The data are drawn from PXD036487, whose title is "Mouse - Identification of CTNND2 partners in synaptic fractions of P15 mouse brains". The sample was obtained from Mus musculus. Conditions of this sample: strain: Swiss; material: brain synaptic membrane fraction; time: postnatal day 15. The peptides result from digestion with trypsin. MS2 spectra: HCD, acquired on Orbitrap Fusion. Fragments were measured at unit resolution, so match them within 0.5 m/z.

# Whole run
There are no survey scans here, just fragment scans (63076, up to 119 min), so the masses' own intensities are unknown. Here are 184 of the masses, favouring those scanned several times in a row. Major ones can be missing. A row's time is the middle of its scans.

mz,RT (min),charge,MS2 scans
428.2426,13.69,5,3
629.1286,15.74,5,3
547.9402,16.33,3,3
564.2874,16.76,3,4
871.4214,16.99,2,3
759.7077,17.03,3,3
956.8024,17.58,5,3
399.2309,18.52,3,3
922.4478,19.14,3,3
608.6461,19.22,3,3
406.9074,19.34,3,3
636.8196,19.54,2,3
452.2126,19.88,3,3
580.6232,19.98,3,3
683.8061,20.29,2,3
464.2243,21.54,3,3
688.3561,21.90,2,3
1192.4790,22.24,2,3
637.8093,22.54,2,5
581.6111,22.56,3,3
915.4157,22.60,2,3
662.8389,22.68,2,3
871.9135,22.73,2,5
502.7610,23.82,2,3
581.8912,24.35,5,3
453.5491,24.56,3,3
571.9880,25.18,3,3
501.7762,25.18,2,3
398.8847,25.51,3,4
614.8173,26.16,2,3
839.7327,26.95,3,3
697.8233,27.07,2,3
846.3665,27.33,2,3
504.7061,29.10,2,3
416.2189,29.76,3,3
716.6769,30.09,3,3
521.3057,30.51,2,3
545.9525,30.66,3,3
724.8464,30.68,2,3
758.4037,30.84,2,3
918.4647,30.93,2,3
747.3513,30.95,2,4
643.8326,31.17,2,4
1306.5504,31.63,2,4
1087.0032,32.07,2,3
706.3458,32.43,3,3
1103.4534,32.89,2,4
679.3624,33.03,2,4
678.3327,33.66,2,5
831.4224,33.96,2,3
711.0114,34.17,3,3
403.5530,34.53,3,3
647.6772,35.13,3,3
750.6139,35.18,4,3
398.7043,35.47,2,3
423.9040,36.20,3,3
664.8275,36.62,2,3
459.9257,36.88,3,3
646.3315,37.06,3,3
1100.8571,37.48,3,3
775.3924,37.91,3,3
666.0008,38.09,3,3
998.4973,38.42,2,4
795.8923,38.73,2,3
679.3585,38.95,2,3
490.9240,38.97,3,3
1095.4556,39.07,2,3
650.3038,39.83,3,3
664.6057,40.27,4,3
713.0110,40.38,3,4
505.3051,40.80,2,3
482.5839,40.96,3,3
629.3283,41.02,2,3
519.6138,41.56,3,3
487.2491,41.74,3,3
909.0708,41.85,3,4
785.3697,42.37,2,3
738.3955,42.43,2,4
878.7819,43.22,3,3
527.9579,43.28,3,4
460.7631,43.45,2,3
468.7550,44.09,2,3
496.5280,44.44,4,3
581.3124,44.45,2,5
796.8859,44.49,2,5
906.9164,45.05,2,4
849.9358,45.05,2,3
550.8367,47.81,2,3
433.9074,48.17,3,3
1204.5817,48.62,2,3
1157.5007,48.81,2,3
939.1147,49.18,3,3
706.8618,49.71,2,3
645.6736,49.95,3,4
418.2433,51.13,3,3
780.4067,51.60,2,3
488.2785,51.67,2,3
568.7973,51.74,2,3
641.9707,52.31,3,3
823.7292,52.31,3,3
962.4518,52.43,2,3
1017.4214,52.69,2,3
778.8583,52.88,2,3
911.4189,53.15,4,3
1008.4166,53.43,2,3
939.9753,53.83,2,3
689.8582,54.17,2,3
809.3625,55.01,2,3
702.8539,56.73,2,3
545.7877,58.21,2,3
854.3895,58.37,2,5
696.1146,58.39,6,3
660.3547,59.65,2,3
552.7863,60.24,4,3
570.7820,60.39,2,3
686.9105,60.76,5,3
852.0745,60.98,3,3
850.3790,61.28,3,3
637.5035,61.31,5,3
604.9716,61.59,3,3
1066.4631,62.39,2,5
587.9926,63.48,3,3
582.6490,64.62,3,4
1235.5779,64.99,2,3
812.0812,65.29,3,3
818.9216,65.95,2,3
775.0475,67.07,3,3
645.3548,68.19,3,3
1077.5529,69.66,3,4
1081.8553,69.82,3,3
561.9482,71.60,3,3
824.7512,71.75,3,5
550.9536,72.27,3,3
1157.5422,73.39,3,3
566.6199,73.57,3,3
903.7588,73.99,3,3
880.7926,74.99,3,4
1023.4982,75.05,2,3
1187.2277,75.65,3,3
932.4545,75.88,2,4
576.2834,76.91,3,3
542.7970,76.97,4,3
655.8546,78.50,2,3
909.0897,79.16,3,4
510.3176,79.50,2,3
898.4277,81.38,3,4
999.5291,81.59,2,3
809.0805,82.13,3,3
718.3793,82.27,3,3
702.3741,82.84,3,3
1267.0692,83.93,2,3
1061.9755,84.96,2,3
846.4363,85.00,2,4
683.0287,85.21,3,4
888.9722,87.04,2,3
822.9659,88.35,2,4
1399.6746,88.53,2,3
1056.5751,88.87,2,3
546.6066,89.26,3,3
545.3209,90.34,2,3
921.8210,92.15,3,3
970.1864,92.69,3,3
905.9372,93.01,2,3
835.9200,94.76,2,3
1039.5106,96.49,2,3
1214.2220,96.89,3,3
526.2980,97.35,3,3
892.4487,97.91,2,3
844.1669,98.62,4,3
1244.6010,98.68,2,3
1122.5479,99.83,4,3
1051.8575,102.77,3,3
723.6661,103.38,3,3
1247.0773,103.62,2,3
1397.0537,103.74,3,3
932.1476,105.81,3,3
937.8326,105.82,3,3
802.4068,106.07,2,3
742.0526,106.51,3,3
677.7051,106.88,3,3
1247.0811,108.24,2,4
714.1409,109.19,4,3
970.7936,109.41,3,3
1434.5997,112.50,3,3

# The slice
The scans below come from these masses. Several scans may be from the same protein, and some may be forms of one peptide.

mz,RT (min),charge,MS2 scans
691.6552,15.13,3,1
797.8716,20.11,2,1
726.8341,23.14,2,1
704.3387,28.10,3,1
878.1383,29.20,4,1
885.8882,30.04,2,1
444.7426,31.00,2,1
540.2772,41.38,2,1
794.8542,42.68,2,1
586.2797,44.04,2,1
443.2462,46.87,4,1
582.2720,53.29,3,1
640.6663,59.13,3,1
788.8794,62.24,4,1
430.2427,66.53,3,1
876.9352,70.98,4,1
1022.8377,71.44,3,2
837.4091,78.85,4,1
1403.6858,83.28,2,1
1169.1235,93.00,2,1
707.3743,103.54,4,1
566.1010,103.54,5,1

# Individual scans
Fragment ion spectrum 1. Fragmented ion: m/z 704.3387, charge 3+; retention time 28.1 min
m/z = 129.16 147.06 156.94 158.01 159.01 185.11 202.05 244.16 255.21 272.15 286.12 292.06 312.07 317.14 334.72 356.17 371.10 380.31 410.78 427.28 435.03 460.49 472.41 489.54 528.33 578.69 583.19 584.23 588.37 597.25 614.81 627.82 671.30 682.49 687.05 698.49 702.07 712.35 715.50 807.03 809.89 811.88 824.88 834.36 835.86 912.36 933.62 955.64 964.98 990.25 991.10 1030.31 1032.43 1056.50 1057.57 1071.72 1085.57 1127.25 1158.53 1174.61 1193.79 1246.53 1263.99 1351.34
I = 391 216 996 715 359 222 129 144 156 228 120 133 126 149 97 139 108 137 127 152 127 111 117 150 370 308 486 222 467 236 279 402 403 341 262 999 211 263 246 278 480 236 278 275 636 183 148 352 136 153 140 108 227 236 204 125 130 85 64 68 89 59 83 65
ID: SNDKDGDSVHTASDVPLTPR - 90%
Protein: Synaptotagmin-17 (Syt17, Q920M7)
Peak labels: b2-NH3+ 185.11 | b2+ 202.05 | y2-NH3+ 255.21 | y2+ 272.15 | b3+ 317.14 | y3-NH3+ 356.17 | b4-H2O+ 427.28 | b10++ 528.33 | b11++ 578.69 | y5+ 583.19 | y5+ M+1 584.23 | y11++ 597.25 | y6+ 682.49 | p-H2O+++ 698.49 | b14++ 715.50 | y16++ 834.36 | y9+ or y18++ 955.64 | y10+ 1056.50 | y11+ 1193.79

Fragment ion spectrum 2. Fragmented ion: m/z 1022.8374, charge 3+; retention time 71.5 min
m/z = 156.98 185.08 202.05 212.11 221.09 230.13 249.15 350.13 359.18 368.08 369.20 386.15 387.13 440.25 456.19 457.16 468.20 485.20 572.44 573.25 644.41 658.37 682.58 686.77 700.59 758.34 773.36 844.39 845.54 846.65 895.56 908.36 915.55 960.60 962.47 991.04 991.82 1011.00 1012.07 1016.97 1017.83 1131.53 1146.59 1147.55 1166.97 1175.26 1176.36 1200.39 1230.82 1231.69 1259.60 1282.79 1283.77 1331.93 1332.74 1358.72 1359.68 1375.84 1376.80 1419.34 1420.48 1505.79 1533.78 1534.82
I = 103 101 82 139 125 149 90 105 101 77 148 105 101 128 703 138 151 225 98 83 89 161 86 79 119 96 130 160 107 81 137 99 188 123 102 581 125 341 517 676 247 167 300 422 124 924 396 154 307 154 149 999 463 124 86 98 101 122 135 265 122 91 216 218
ID: QTSSVSQGPTAPLHGLFVQTDAADAMPPSR - 99%
Protein: High affinity cAMP-specific and IBMX-insensitive 3',5'-cyclic phosphodiesterase 8B (Pde8b, E9Q4S1)
Peak labels: a2+ 202.05 | b2-H2O+ 212.11 | b2+ 230.13 | y3+ 359.18 | b4-H2O+ 386.15 | y4+ 456.19 | y4+ M+1 457.16 | b5-H2O+ 485.20 | y6+ 658.37 | b8-NH3+ 758.34 | y7+ 773.36 | y8+ 844.39 | y8+ M+1 845.54 | b18-H2O++ 895.56 | y9+ 915.55 | y19++ 1012.07 | p-H2O+++ 1016.97 | y11+ 1131.53 | y22++ 1146.59 | b23++ 1147.55 | y23++ 1175.26 | y12+ 1259.60 | y25++ 1282.79 | y13+ 1358.72 | y13+ M+1 1359.68 | y27++ 1375.84 | y28++ 1419.34 | y14+ 1505.79

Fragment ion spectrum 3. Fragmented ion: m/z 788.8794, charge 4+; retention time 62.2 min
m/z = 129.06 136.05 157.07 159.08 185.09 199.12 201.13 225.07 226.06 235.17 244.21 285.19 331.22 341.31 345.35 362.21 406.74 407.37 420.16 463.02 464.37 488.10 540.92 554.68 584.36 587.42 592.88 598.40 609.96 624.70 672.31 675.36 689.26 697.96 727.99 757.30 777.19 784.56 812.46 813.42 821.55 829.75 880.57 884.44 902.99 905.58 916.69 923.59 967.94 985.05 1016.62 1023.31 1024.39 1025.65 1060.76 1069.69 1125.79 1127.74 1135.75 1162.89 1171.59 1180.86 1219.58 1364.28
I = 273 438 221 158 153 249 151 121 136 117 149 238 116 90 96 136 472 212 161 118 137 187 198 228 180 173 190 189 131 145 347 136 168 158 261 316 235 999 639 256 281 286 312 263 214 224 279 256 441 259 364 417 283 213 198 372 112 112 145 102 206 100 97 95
ID: TRDDALPDSHSAQTFYENYEPKEILGR - 99%
Protein: Phosphorylase b kinase gamma catalytic chain, skeletal muscle/heart isoform (Phkg1, P07934)
Peak labels: Imm-Y 136.05 | y1-H2O+ 157.07 | y3+ 345.35 | y7++ 406.74 | b4+ 488.10 | b10++ 554.68 | y5+ 587.42 | b11++ 598.40 | y10++ 609.96 | b6+ 672.31 | b13++ 697.96 | y19+++ 757.30 | p-H2O++++ 784.56 | y7+ 812.46 | y7+ M+1 813.42 | y13++ 829.75 | b8+ 884.44 | y8-H2O+ 923.59 | b17++ 967.94 | y17++ 1023.31 | b21++ 1219.58

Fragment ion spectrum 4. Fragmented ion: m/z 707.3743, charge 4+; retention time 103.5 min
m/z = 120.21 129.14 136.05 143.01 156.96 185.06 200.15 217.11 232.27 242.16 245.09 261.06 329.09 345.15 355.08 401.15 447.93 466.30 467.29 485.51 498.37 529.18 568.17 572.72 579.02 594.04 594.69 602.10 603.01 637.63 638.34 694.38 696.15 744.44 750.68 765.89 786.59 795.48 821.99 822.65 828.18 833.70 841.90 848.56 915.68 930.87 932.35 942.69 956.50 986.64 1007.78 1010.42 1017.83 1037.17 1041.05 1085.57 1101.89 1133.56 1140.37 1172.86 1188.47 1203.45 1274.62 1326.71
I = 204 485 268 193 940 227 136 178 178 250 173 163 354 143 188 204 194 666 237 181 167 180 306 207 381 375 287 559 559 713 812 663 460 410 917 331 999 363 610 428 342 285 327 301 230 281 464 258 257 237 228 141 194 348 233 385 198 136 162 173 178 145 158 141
ID: VKGSLDQLDEVAALIAATVHDVDHPGR - 98%
Protein: High affinity cAMP-specific and IBMX-insensitive 3',5'-cyclic phosphodiesterase 8B (Pde8b, E9Q4S1)
Peak labels: b3++ 143.01 | a2+ 200.15 | y2+ 232.27 | y3+ 329.09 | y4+ 466.30 | b5+ 485.51 | y13++ 694.38 | y14++ 750.68 | y15++ 786.59 | y7+ 795.48 | y16++ 821.99 | b24+++ 833.70 | y8+ 932.35 | b9+ 956.50 | b20-H2O++ 1007.78 | y20-H2O++ 1041.05 | b10+ 1085.57 | y11+ 1203.45 | y12+ 1274.62 | b13+ or b26++ 1326.71

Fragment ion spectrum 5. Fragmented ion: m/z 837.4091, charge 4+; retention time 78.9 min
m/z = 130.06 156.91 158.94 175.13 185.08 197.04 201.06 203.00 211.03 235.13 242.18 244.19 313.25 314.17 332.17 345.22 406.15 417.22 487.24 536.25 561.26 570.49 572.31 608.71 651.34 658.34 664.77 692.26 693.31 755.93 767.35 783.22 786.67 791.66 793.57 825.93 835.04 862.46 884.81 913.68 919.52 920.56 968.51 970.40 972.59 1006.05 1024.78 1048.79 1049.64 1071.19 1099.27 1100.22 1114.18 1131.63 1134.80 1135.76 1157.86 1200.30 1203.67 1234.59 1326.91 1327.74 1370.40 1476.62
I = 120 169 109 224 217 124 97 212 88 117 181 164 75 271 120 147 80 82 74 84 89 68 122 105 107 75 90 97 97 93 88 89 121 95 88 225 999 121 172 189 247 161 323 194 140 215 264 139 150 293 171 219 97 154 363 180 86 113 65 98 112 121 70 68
ID: TTELYSPQLGTKDEDPHTSDLVGGLMTDGLR - 99%
Protein: High affinity cAMP-specific and IBMX-insensitive 3',5'-cyclic phosphodiesterase 8B (Pde8b, E9Q4S1)
Peak labels: y1+ 175.13 | b2-H2O+ 185.08 | b2+ 203.00 | b3-H2O+ 314.17 | b3+ 332.17 | y3+ 345.22 | a4+ 417.22 | y5+ 561.26 | y13-H2O++ 658.34 | y6+ 692.26 | y15++ 786.67 | y16-H2O++ 825.93 | y16++ 835.04 | y8+ 862.46 | y25+++ 884.81 | y9+ 919.52 | y9+ M+1 920.56 | y27+++ 968.51 | y11+ 1131.63 | y22++ 1157.86 | y25++ 1326.91 | y26++ 1370.40

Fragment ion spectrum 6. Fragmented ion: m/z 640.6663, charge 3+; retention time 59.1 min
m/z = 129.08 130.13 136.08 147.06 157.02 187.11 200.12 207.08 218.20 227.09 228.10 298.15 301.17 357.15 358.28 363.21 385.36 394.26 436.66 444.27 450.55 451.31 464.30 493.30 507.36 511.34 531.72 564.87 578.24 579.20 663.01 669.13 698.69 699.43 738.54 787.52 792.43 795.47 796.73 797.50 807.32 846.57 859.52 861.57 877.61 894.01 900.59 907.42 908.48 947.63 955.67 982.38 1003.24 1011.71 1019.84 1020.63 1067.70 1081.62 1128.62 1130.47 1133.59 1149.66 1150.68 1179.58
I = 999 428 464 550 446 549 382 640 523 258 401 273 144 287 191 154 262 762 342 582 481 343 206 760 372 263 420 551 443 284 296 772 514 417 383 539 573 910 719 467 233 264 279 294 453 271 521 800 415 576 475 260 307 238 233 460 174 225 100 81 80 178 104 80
ID: SDKNRADLLDTINTCIK - 99%
Protein: High affinity cAMP-specific and IBMX-insensitive 3',5'-cyclic phosphodiesterase 8B (Pde8b, E9Q4S1)
Peak labels: y1-H2O+ 129.08 | y1+ 147.06 | b5++ or b8+++ 301.17 | y3+ 363.21 | b7++ 394.26 | y4+ 464.30 | b9++ 507.36 | b10++ 564.87 | y5+ 578.24 | b12-H2O++ 663.01 | y13++ 738.54 | b7+ 787.52 | y7+ 792.43 | y14++ 795.47 | y15++ 859.52 | b8+ 900.59 | y8+ 907.42 | y8+ M+1 908.48 | y9+ 1020.63 | b10+ 1128.62 | y10+ 1133.59

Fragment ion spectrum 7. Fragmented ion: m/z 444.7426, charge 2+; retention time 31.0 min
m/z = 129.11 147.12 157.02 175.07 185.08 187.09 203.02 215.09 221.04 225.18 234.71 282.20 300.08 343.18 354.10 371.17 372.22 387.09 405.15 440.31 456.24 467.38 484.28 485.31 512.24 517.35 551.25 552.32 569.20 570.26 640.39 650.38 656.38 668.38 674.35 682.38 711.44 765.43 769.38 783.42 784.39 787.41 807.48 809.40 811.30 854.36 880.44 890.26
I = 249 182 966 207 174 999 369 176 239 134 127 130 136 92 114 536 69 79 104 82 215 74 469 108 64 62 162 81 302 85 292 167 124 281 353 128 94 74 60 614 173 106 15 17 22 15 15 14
ID: TLRLPSDS - 99%
Protein: High affinity cAMP-specific and IBMX-insensitive 3',5'-cyclic phosphodiesterase 8B (Pde8b, E9Q4S1)
Peak labels: a2+ 187.09 | y2-H2O+ 203.02 | b2+ 215.09 | y2+ 221.04 | a3+ 343.18 | b3-NH3+ 354.10 | b3+ 371.17 | b3+ M+1 372.22 | y4-H2O+ 387.09 | y4+ 405.15 | b4-NH3+ 467.38 | b4+ 484.28 | b4+ M+1 485.31 | a6+ 640.39 | b6-H2O+ 650.38 | b6+ 668.38 | y6+ 674.35 | b7-H2O+ 765.43 | y7-H2O+ 769.38 | b7+ 783.42 | b7+ M+1 784.39 | y7+ 787.41

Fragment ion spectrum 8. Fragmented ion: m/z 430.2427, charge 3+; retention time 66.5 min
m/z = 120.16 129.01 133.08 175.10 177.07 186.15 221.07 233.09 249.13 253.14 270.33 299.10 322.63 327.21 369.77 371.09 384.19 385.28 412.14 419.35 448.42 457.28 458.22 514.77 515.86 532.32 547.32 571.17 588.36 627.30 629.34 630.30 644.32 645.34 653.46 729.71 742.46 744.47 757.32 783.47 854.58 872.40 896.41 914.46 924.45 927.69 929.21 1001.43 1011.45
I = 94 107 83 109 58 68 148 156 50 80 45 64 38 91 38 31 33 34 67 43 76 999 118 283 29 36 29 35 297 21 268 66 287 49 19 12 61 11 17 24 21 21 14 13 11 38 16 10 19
ID: LFDIRPVWSR - 99%
Protein: General transcription factor 3C polypeptide 5 (Gtf3c5, Q8R2T8)
Peak labels: Imm-F 120.16 | y1+ 175.10 | a2+ 233.09 | y5++ 322.63 | y7++ 457.28 | y8++ or b8++ 514.77 | y4+ 547.32 | y9++ 588.36 | y5+ 644.32 | b6+ 742.46

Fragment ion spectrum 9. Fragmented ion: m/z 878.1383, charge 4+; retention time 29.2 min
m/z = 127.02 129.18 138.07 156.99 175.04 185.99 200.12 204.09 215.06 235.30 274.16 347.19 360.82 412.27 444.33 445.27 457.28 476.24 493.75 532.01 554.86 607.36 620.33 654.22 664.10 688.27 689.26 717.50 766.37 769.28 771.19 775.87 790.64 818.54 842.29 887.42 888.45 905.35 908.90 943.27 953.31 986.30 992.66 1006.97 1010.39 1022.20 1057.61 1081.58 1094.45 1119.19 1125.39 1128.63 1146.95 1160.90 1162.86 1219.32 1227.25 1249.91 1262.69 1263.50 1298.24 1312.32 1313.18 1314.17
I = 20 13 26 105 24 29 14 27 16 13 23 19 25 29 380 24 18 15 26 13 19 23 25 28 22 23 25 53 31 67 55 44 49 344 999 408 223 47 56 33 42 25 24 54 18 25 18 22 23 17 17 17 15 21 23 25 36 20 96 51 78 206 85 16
ID: SSEEGSRSSDDSWGRGSHGTSSSEAVPGQEELSK - 90%
Protein: Rab11 family-interacting protein 5 (Rab11fip5, Q6ZQ33)
Peak labels: b2-H2O+ 156.99 | b2+ 175.04 | y8++ 444.33 | y9++ 493.75 | b24+++ 818.54 | b25+++ 842.29 | y8+ 887.42 | y8+ M+1 888.45 | b24++ 1227.25 | b25++ 1262.69 | b26++ 1312.32

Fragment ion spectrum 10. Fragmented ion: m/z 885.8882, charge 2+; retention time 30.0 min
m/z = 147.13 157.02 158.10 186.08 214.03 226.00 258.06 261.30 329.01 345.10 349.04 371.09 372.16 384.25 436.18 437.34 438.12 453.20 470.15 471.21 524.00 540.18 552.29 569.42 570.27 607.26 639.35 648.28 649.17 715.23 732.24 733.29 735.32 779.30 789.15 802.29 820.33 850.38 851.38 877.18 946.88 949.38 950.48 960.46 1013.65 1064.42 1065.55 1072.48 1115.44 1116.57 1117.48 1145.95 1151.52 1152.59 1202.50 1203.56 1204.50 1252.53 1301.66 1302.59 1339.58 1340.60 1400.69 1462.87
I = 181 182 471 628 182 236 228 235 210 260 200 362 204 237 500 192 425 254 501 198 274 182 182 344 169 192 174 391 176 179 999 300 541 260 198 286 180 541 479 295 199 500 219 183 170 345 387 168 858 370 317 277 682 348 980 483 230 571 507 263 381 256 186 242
ID: LSGSSSTSDVDSPDSAMK - 99%
Protein: TOG array regulator of axonemal microtubules protein 1 (Togaram1, Q6A070)
Peak labels: y1+ 147.13 | b3+ 258.06 | b4+ 345.10 | y3+ 349.04 | y4+ 436.18 | y4+ M+1 437.34 | y6+ 648.28 | y6+ M+1 649.17 | y7+ 735.32 | y17-H2O++ 820.33 | y8+ 850.38 | p-H2O++ 877.18 | y9+ 949.38 | y9+ M+1 950.48 | y10+ 1064.42 | y11+ 1151.52 | y11+ M+1 1152.59 | b13-H2O+ 1202.50 | b13-H2O+ M+1 1203.56 | y12+ 1252.53 | y13+ 1339.58 | y13+ M+1 1340.60

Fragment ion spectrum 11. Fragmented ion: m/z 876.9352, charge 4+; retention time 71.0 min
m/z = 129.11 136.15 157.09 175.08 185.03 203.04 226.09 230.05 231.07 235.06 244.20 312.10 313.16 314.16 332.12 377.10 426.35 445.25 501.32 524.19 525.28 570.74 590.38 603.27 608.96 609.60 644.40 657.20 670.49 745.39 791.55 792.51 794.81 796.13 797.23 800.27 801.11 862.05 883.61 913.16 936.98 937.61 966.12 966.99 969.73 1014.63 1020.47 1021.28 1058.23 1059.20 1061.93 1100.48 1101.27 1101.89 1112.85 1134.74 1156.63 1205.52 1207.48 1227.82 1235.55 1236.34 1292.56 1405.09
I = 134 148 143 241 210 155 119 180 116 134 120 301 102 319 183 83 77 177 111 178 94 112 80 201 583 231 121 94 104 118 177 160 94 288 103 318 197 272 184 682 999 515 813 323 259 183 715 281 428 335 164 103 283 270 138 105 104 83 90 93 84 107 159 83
ID: TTELYSPQLGTKDEDPHTSDLVGGLMTDGLRR at M+2 - 98%
Protein: High affinity cAMP-specific and IBMX-insensitive 3',5'-cyclic phosphodiesterase 8B (Pde8b, E9Q4S1)
Peak labels: Imm-Y 136.15 | y1-H2O+ 157.09 | y1+ 175.08 | b2-H2O+ 185.03 | b2+ 203.04 | b3-H2O+ or y2-NH3+ 314.16 | b3+ 332.12 | y3-H2O+ 426.35 | b4+ 445.25 | y4+ 501.32 | b5-H2O+ 590.38 | y17+++ 608.96 | y12++ 644.40 | y14++ 745.39 | y15++ 796.13 | y24+++ 862.05 | y17++ 913.16 | y26+++ 936.98 | y27+++ 966.12 | y28+++ or b29+++ 1020.47 | y29+++ or b30+++ 1058.23 | y30+++ 1101.27 | y31+++ 1134.74 | y22++ 1207.48 | y23++ 1235.55 | y24++ 1292.56 | y26++ 1405.09

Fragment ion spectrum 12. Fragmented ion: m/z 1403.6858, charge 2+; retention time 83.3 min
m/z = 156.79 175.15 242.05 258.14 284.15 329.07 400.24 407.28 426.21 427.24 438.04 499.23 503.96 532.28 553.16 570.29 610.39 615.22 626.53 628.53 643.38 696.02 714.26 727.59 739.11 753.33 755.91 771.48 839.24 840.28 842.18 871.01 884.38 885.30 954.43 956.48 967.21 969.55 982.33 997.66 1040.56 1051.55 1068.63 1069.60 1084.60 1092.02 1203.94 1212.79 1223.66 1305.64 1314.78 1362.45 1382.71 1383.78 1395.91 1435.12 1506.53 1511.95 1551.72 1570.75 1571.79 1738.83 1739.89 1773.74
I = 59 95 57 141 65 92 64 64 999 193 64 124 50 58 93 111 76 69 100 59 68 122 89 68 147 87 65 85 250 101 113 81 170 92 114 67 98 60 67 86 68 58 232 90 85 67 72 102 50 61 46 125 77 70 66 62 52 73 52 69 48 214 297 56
ID: LQQEAGSGILAPAGMGLEEDGLQDPGPR - 99%
Protein: Rab11 family-interacting protein 5 (Rab11fip5, Q6ZQ33)
Peak labels: y1+ 175.15 | b2+ 242.05 | y3+ 329.07 | y4+ 426.21 | y4+ M+1 427.24 | b4+ 499.23 | b5-NH3+ 553.16 | b5+ 570.29 | b6-NH3+ 610.39 | b7+ 714.26 | b8-H2O+ 753.33 | b8+ 771.48 | y8+ 839.24 | y8+ M+1 840.28 | b9+ 884.38 | b9+ M+1 885.30 | y9+ 954.43 | a10+ 969.55 | b10+ 997.66 | a11+ 1040.56 | b11-NH3+ 1051.55 | b11+ 1068.63 | b11+ M+1 1069.60 | y11+ 1212.79 | y13+ 1382.71 | y13+ M+1 1383.78 | y15+ 1570.75 | y15+ M+1 1571.79 | y17+ 1738.83

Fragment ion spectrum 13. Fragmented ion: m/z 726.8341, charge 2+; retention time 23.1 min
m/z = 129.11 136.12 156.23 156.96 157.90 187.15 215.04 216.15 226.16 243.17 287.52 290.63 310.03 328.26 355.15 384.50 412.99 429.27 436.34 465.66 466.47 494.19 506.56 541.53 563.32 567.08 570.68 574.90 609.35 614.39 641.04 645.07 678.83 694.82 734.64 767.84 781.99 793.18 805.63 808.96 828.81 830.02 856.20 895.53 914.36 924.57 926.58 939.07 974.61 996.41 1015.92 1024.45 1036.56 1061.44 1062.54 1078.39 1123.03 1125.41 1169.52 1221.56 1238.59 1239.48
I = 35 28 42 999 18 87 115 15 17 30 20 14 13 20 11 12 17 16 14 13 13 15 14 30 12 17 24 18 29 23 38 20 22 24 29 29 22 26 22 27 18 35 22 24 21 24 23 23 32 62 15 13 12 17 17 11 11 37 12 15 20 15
ID: no peptide assigned

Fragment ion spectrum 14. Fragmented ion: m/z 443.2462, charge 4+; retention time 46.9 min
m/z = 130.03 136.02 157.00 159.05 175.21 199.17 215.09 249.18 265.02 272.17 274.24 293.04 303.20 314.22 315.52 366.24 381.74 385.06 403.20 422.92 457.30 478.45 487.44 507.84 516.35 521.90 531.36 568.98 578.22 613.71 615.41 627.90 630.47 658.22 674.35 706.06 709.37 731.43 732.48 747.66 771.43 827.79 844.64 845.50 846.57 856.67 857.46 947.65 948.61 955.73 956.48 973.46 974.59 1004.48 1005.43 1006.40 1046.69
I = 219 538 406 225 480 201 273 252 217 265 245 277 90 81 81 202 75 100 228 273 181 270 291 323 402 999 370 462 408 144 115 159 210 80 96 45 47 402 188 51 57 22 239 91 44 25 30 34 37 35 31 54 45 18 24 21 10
ID: RDPQRPYELVIEVR - 99%
Protein: MKIAA1400 protein (Pcdh10, Q80TE2)
Peak labels: Imm-Y 136.02 | y1+ 175.21 | b4++ 249.18 | b2+ 272.17 | y2+ 274.24 | y3+ 403.20 | b7++ 457.30 | y4+ 516.35 | b8++ 521.90 | b9++ 578.22 | y5+ 615.41 | b10++ 627.90 | y7+ 857.46

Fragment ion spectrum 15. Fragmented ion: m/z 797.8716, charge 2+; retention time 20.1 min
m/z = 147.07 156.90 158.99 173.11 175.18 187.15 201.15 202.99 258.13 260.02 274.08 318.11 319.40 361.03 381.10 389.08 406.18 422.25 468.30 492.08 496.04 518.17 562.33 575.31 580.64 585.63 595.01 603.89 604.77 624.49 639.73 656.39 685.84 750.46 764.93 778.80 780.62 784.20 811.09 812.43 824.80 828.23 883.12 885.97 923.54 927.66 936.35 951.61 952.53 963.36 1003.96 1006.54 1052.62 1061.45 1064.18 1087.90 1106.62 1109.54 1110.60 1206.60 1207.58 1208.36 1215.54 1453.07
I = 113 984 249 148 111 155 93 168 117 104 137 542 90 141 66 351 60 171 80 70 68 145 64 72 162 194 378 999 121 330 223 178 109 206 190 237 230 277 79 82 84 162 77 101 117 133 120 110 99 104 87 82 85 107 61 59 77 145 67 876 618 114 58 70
ID: MADAPGTSNGATVSSTK - 99%
Protein: Zinc finger protein 592 (Znf592, Q8BHZ4)
Peak labels: y1+ 147.07 | a2+ 175.18 | b2+ 202.99 | b3+ 318.11 | b4+ 389.08 | y4+ 422.25 | y13-H2O++ 595.01 | y13++ 603.89 | y8+ 750.46 | b9-NH3+ 828.23 | y10+ 951.61 | y11+ 1052.62 | y12+ 1109.54 | y12+ M+1 1110.60 | y13+ 1206.60 | y13+ M+1 1207.58

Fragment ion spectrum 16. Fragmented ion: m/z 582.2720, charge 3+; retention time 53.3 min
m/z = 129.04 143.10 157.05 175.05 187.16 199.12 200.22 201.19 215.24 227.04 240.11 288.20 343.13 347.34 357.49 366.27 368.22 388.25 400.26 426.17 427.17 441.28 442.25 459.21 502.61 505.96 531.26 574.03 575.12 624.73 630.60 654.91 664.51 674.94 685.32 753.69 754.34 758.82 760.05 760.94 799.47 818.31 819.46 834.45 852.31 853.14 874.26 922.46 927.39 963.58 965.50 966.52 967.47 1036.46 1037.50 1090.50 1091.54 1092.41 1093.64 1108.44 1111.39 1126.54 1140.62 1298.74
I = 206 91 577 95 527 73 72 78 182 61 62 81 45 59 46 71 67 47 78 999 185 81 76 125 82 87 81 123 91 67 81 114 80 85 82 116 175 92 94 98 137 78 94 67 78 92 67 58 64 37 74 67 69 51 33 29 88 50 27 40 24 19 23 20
ID: AASSGGGSDACPEGPRAVR - 90%
Protein: Immediate early response gene 5 protein (Ier5, O89113)
Peak labels: b2+ 143.10 | y1-H2O+ 157.05 | y1+ 175.05 | b8++ 288.20 | y8++ 441.28 | y16+++ 505.96 | b14++ 574.03 | y16++ 758.82 | y9-NH3+ 967.47 | b13+ 1090.50

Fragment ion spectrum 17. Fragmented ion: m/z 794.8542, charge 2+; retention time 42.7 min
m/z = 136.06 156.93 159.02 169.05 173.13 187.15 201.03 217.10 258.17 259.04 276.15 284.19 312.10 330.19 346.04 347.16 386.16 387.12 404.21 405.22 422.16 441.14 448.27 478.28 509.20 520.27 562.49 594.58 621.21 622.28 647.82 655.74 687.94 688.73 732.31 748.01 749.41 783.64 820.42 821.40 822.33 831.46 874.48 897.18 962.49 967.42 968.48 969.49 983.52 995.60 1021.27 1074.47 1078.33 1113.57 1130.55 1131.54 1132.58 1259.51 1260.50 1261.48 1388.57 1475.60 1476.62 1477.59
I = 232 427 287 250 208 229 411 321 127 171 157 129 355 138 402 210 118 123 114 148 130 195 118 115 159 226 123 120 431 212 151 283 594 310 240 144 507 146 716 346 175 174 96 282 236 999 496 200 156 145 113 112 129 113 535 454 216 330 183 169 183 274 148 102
ID: ISEEYFAQTDEEK - 99%
Protein: High affinity cAMP-specific and IBMX-insensitive 3',5'-cyclic phosphodiesterase 8B (Pde8b, E9Q4S1)
Peak labels: Imm-Y 136.06 | a2+ 173.13 | b2+ 201.03 | y2-H2O+ 258.17 | y2-NH3+ 259.04 | y2+ 276.15 | b3-H2O+ 312.10 | b3+ 330.19 | y3-H2O+ 387.12 | y3+ 405.22 | b4-H2O+ 441.14 | y4+ 520.27 | y5+ 621.21 | y6-NH3+ 732.31 | y6+ 749.41 | y7+ 820.42 | y7+ M+1 821.40 | y8+ 967.42 | y9+ 1130.55 | y9+ M+1 1131.54 | y10+ 1259.51 | y10+ M+1 1260.50 | y11+ 1388.57 | y12+ 1475.60 | y12+ M+1 1476.62

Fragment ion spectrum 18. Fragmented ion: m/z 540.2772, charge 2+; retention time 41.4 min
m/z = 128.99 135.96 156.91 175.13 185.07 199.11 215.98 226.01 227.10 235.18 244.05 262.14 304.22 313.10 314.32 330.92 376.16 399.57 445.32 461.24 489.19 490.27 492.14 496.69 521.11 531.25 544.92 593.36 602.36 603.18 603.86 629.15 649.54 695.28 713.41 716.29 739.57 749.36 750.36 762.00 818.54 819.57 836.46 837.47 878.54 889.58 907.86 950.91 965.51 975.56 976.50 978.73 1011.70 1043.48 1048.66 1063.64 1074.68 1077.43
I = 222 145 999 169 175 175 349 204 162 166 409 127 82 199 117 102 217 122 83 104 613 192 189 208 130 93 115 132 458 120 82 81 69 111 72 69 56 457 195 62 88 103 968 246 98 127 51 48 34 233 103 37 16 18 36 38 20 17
ID: NESFLLNSR - 99%
Protein: BTB/POZ domain-containing protein 8 (Btbd8, D3YUB6)
Peak labels: y1+ 175.13 | a2+ 215.98 | b2-H2O+ 226.01 | b2+ 244.05 | y2+ 262.14 | b3-H2O+ 313.10 | y3+ 376.16 | y4+ 489.19 | y4+ M+1 490.27 | p-H2O++ 531.25 | y5+ 602.36 | y5+ M+1 603.18 | y6+ 749.36 | y6+ M+1 750.36 | y7+ 836.46 | y7+ M+1 837.47 | y8+ 965.51

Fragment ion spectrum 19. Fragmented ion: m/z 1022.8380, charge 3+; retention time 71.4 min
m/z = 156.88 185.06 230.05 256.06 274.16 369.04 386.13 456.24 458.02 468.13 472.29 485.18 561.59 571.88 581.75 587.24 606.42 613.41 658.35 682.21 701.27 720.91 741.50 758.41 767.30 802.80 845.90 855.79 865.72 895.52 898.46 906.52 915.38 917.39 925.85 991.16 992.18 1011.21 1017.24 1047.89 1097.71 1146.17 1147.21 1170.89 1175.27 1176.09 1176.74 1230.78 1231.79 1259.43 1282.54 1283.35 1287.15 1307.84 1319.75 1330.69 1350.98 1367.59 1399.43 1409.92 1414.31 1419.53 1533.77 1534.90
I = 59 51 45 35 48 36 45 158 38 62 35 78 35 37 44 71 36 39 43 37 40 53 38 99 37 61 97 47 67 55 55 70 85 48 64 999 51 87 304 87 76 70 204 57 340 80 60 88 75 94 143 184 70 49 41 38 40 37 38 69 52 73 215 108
Same precursor as scan 2 and at about the same time. Shared peaks include that scan's b2+, y4+, y6+, y9+, y12+, y23++ and y25++.
ID: QTSSVSQGPTAPLHGLFVQTDAADAMPPSR - 90%
Protein: High affinity cAMP-specific and IBMX-insensitive 3',5'-cyclic phosphodiesterase 8B (Pde8b, E9Q4S1)
Peak labels: b2+ 230.05 | b4-H2O+ 386.13 | y4+ 456.24 | b5-H2O+ 485.18 | y5+ 587.24 | y6+ 658.35 | b7-NH3+ 701.27 | b8-NH3+ 758.41 | b17-H2O++ 845.90 | y9+ 915.38 | y20++ 1047.89 | y23++ 1175.27 | y12+ 1259.43 | y25++ 1282.54 | a16+ 1533.77

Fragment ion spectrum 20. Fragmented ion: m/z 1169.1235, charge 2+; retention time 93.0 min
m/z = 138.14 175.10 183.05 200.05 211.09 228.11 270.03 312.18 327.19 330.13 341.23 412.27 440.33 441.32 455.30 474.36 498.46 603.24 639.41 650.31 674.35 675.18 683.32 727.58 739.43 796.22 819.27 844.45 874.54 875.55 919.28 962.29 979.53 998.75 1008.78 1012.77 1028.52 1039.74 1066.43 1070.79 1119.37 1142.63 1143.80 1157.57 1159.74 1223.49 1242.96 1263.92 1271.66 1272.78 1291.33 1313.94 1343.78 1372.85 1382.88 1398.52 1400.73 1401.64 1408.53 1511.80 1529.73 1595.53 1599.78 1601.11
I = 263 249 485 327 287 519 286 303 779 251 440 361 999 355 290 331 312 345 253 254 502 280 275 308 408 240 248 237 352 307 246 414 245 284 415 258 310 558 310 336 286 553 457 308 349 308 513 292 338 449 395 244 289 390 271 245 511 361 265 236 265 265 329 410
ID: VINIINAAQENSPVTVAEALDR - 99%
Protein: High affinity cAMP-specific and IBMX-insensitive 3',5'-cyclic phosphodiesterase 8B (Pde8b, E9Q4S1)
Peak labels: y1+ 175.10 | b3+ 327.19 | a4+ 412.27 | b4+ 440.33 | b4+ M+1 441.32 | y4+ 474.36 | y5+ 603.24 | a6+ 639.41 | b6-NH3+ 650.31 | y6+ 674.35 | y6+ M+1 675.18 | y8+ 874.54 | y11+ 1157.57 | y12+ 1271.66 | y13+ 1400.73 | y13+ M+1 1401.64 | y14-NH3+ 1511.80 | y15+ 1599.78

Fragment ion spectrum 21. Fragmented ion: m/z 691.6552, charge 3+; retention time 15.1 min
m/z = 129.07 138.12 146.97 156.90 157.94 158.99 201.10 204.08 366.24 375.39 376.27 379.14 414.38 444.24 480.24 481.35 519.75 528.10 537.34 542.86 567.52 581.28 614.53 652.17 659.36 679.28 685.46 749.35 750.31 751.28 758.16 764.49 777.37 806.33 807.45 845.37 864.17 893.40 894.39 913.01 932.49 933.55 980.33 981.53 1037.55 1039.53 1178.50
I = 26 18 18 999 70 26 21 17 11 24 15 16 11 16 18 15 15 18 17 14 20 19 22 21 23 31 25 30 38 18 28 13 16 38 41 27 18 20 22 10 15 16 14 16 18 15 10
ID: SRAELGSGSSTGSSGPATTTCR at M+3 - 99%
Protein: High affinity cAMP-specific and IBMX-insensitive 3',5'-cyclic phosphodiesterase 8B (Pde8b, E9Q4S1)
Peak labels: y1-H2O+ 156.90 | y7++ 375.39 | y15++ 685.46 | y7+ 749.35 | y8+ 806.33 | b9+ 845.37 | y9+ 893.40

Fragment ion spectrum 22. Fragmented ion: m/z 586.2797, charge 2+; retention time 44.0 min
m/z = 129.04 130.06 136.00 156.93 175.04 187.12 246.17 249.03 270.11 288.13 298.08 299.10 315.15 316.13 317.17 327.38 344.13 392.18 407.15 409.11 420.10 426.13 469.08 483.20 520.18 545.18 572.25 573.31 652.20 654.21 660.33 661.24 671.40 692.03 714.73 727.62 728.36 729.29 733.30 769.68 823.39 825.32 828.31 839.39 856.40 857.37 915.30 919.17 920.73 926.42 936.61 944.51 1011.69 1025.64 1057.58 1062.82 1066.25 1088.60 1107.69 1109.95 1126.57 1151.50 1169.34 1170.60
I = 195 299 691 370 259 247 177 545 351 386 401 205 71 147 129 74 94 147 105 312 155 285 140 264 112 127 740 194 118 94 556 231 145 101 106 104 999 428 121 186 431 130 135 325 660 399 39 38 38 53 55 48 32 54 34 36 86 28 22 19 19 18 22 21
ID: EWQGVYYAR - 99%
Protein: High affinity cAMP-specific and IBMX-insensitive 3',5'-cyclic phosphodiesterase 8B (Pde8b, E9Q4S1)
Peak labels: Imm-Y 136.00 | y1+ 175.04 | y2+ 246.17 | a2+ 288.13 | b2-H2O+ 298.08 | b2+ 316.13 | y3-NH3+ 392.18 | y3+ 409.11 | b3-H2O+ 426.13 | b4-H2O+ 483.20 | y4+ 572.25 | y4+ M+1 573.31 | y5-NH3+ 654.21 | y5+ 671.40 | y6+ 728.36 | y6+ M+1 729.29 | y7-NH3+ 839.39 | y7+ 856.40 | y7+ M+1 857.37 | b7+ 926.42

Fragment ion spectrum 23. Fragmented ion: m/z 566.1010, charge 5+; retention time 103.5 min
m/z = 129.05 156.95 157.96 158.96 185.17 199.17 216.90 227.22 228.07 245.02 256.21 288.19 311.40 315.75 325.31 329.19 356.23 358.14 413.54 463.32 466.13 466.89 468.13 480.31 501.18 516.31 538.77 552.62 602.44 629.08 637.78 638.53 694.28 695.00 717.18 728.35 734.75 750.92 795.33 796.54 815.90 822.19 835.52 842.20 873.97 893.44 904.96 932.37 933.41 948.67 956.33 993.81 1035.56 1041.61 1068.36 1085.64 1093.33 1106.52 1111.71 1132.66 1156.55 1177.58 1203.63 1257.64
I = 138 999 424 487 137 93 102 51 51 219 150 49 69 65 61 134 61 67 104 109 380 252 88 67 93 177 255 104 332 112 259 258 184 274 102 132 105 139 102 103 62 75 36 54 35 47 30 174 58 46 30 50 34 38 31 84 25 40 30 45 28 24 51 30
Same neutral mass as scan 4, at another charge and at about the same time. Recurring here: scan 4's y3+, y4+, y7+, y8+, y11+, y13++, y14++ and y16++.
ID: VKGSLDQLDEVAALIAATVHDVDHPGR - 99%
Protein: High affinity cAMP-specific and IBMX-insensitive 3',5'-cyclic phosphodiesterase 8B (Pde8b, E9Q4S1)
Peak labels: y1-H2O+ 156.95 | b2+ 228.07 | y3+ 329.19 | y13+++ 463.32 | y4+ 466.13 | y14+++ 501.18 | y9++ 516.31 | y11++ 602.44 | y12++ 637.78 | y13++ 694.28 | b7+ 728.35 | y14++ 750.92 | y7+ 795.33 | y16++ 822.19 | y8+ 932.37 | y8+ M+1 933.41 | b9+ 956.33 | b10+ 1085.64 | y10+ 1132.66 | a11+ 1156.55 | y11+ 1203.63 | y12-NH3+ 1257.64

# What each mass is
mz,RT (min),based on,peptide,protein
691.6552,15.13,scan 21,SRAELGSGSSTGSSGPATTTCR at M+3,Pde8b
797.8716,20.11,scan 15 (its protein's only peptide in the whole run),MADAPGTSNGATVSSTK,Znf592 (rests on one peptide)
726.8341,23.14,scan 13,unlabelled,-
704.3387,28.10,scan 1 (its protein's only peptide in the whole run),SNDKDGDSVHTASDVPLTPR,Syt17 (rests on one peptide)
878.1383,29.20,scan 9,SSEEGSRSSDDSWGRGSHGTSSSEAVPGQEELSK,Rab11fip5
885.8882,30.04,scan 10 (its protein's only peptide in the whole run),LSGSSSTSDVDSPDSAMK,Togaram1 (rests on one peptide)
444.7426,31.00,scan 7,TLRLPSDS,Pde8b
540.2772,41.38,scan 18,NESFLLNSR,Btbd8
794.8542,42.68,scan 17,ISEEYFAQTDEEK,Pde8b
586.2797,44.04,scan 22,EWQGVYYAR,Pde8b
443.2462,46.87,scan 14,RDPQRPYELVIEVR,Pcdh10
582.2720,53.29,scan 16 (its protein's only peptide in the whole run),AASSGGGSDACPEGPRAVR,Ier5 (rests on one peptide)
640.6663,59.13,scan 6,SDKNRADLLDTINTCIK,Pde8b
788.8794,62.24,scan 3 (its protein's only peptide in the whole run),TRDDALPDSHSAQTFYENYEPKEILGR,Phkg1 (rests on one peptide)
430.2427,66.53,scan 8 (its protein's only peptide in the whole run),LFDIRPVWSR,Gtf3c5 (rests on one peptide)
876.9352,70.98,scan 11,TTELYSPQLGTKDEDPHTSDLVGGLMTDGLRR at M+2,Pde8b
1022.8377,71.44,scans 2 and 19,QTSSVSQGPTAPLHGLFVQTDAADAMPPSR,Pde8b
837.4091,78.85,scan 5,TTELYSPQLGTKDEDPHTSDLVGGLMTDGLR,Pde8b
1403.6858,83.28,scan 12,LQQEAGSGILAPAGMGLEEDGLQDPGPR,Rab11fip5
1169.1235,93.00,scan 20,VINIINAAQENSPVTVAEALDR,Pde8b
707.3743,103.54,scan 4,VKGSLDQLDEVAALIAATVHDVDHPGR,Pde8b
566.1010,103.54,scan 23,VKGSLDQLDEVAALIAATVHDVDHPGR,Pde8b

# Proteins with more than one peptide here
- Scans 2, 4, 5, 6, 7, 11, 17, 19, 20, 21, 22 and 23: 10 peptides of High affinity cAMP-specific and IBMX-insensitive 3',5'-cyclic phosphodiesterase 8B (Pde8b, E9Q4S1). These scans cover residues 28-57, 70-91, 300-316, 320-328, 436-457, 464-495, 616-642, 779-791 and 858-865 of its 865 residues.
- Scans 9 and 12: 2 peptides of Rab11 family-interacting protein 5 (Rab11fip5, Q6ZQ33). These scans cover residues 410-443 and 681-708 of its 1353 residues.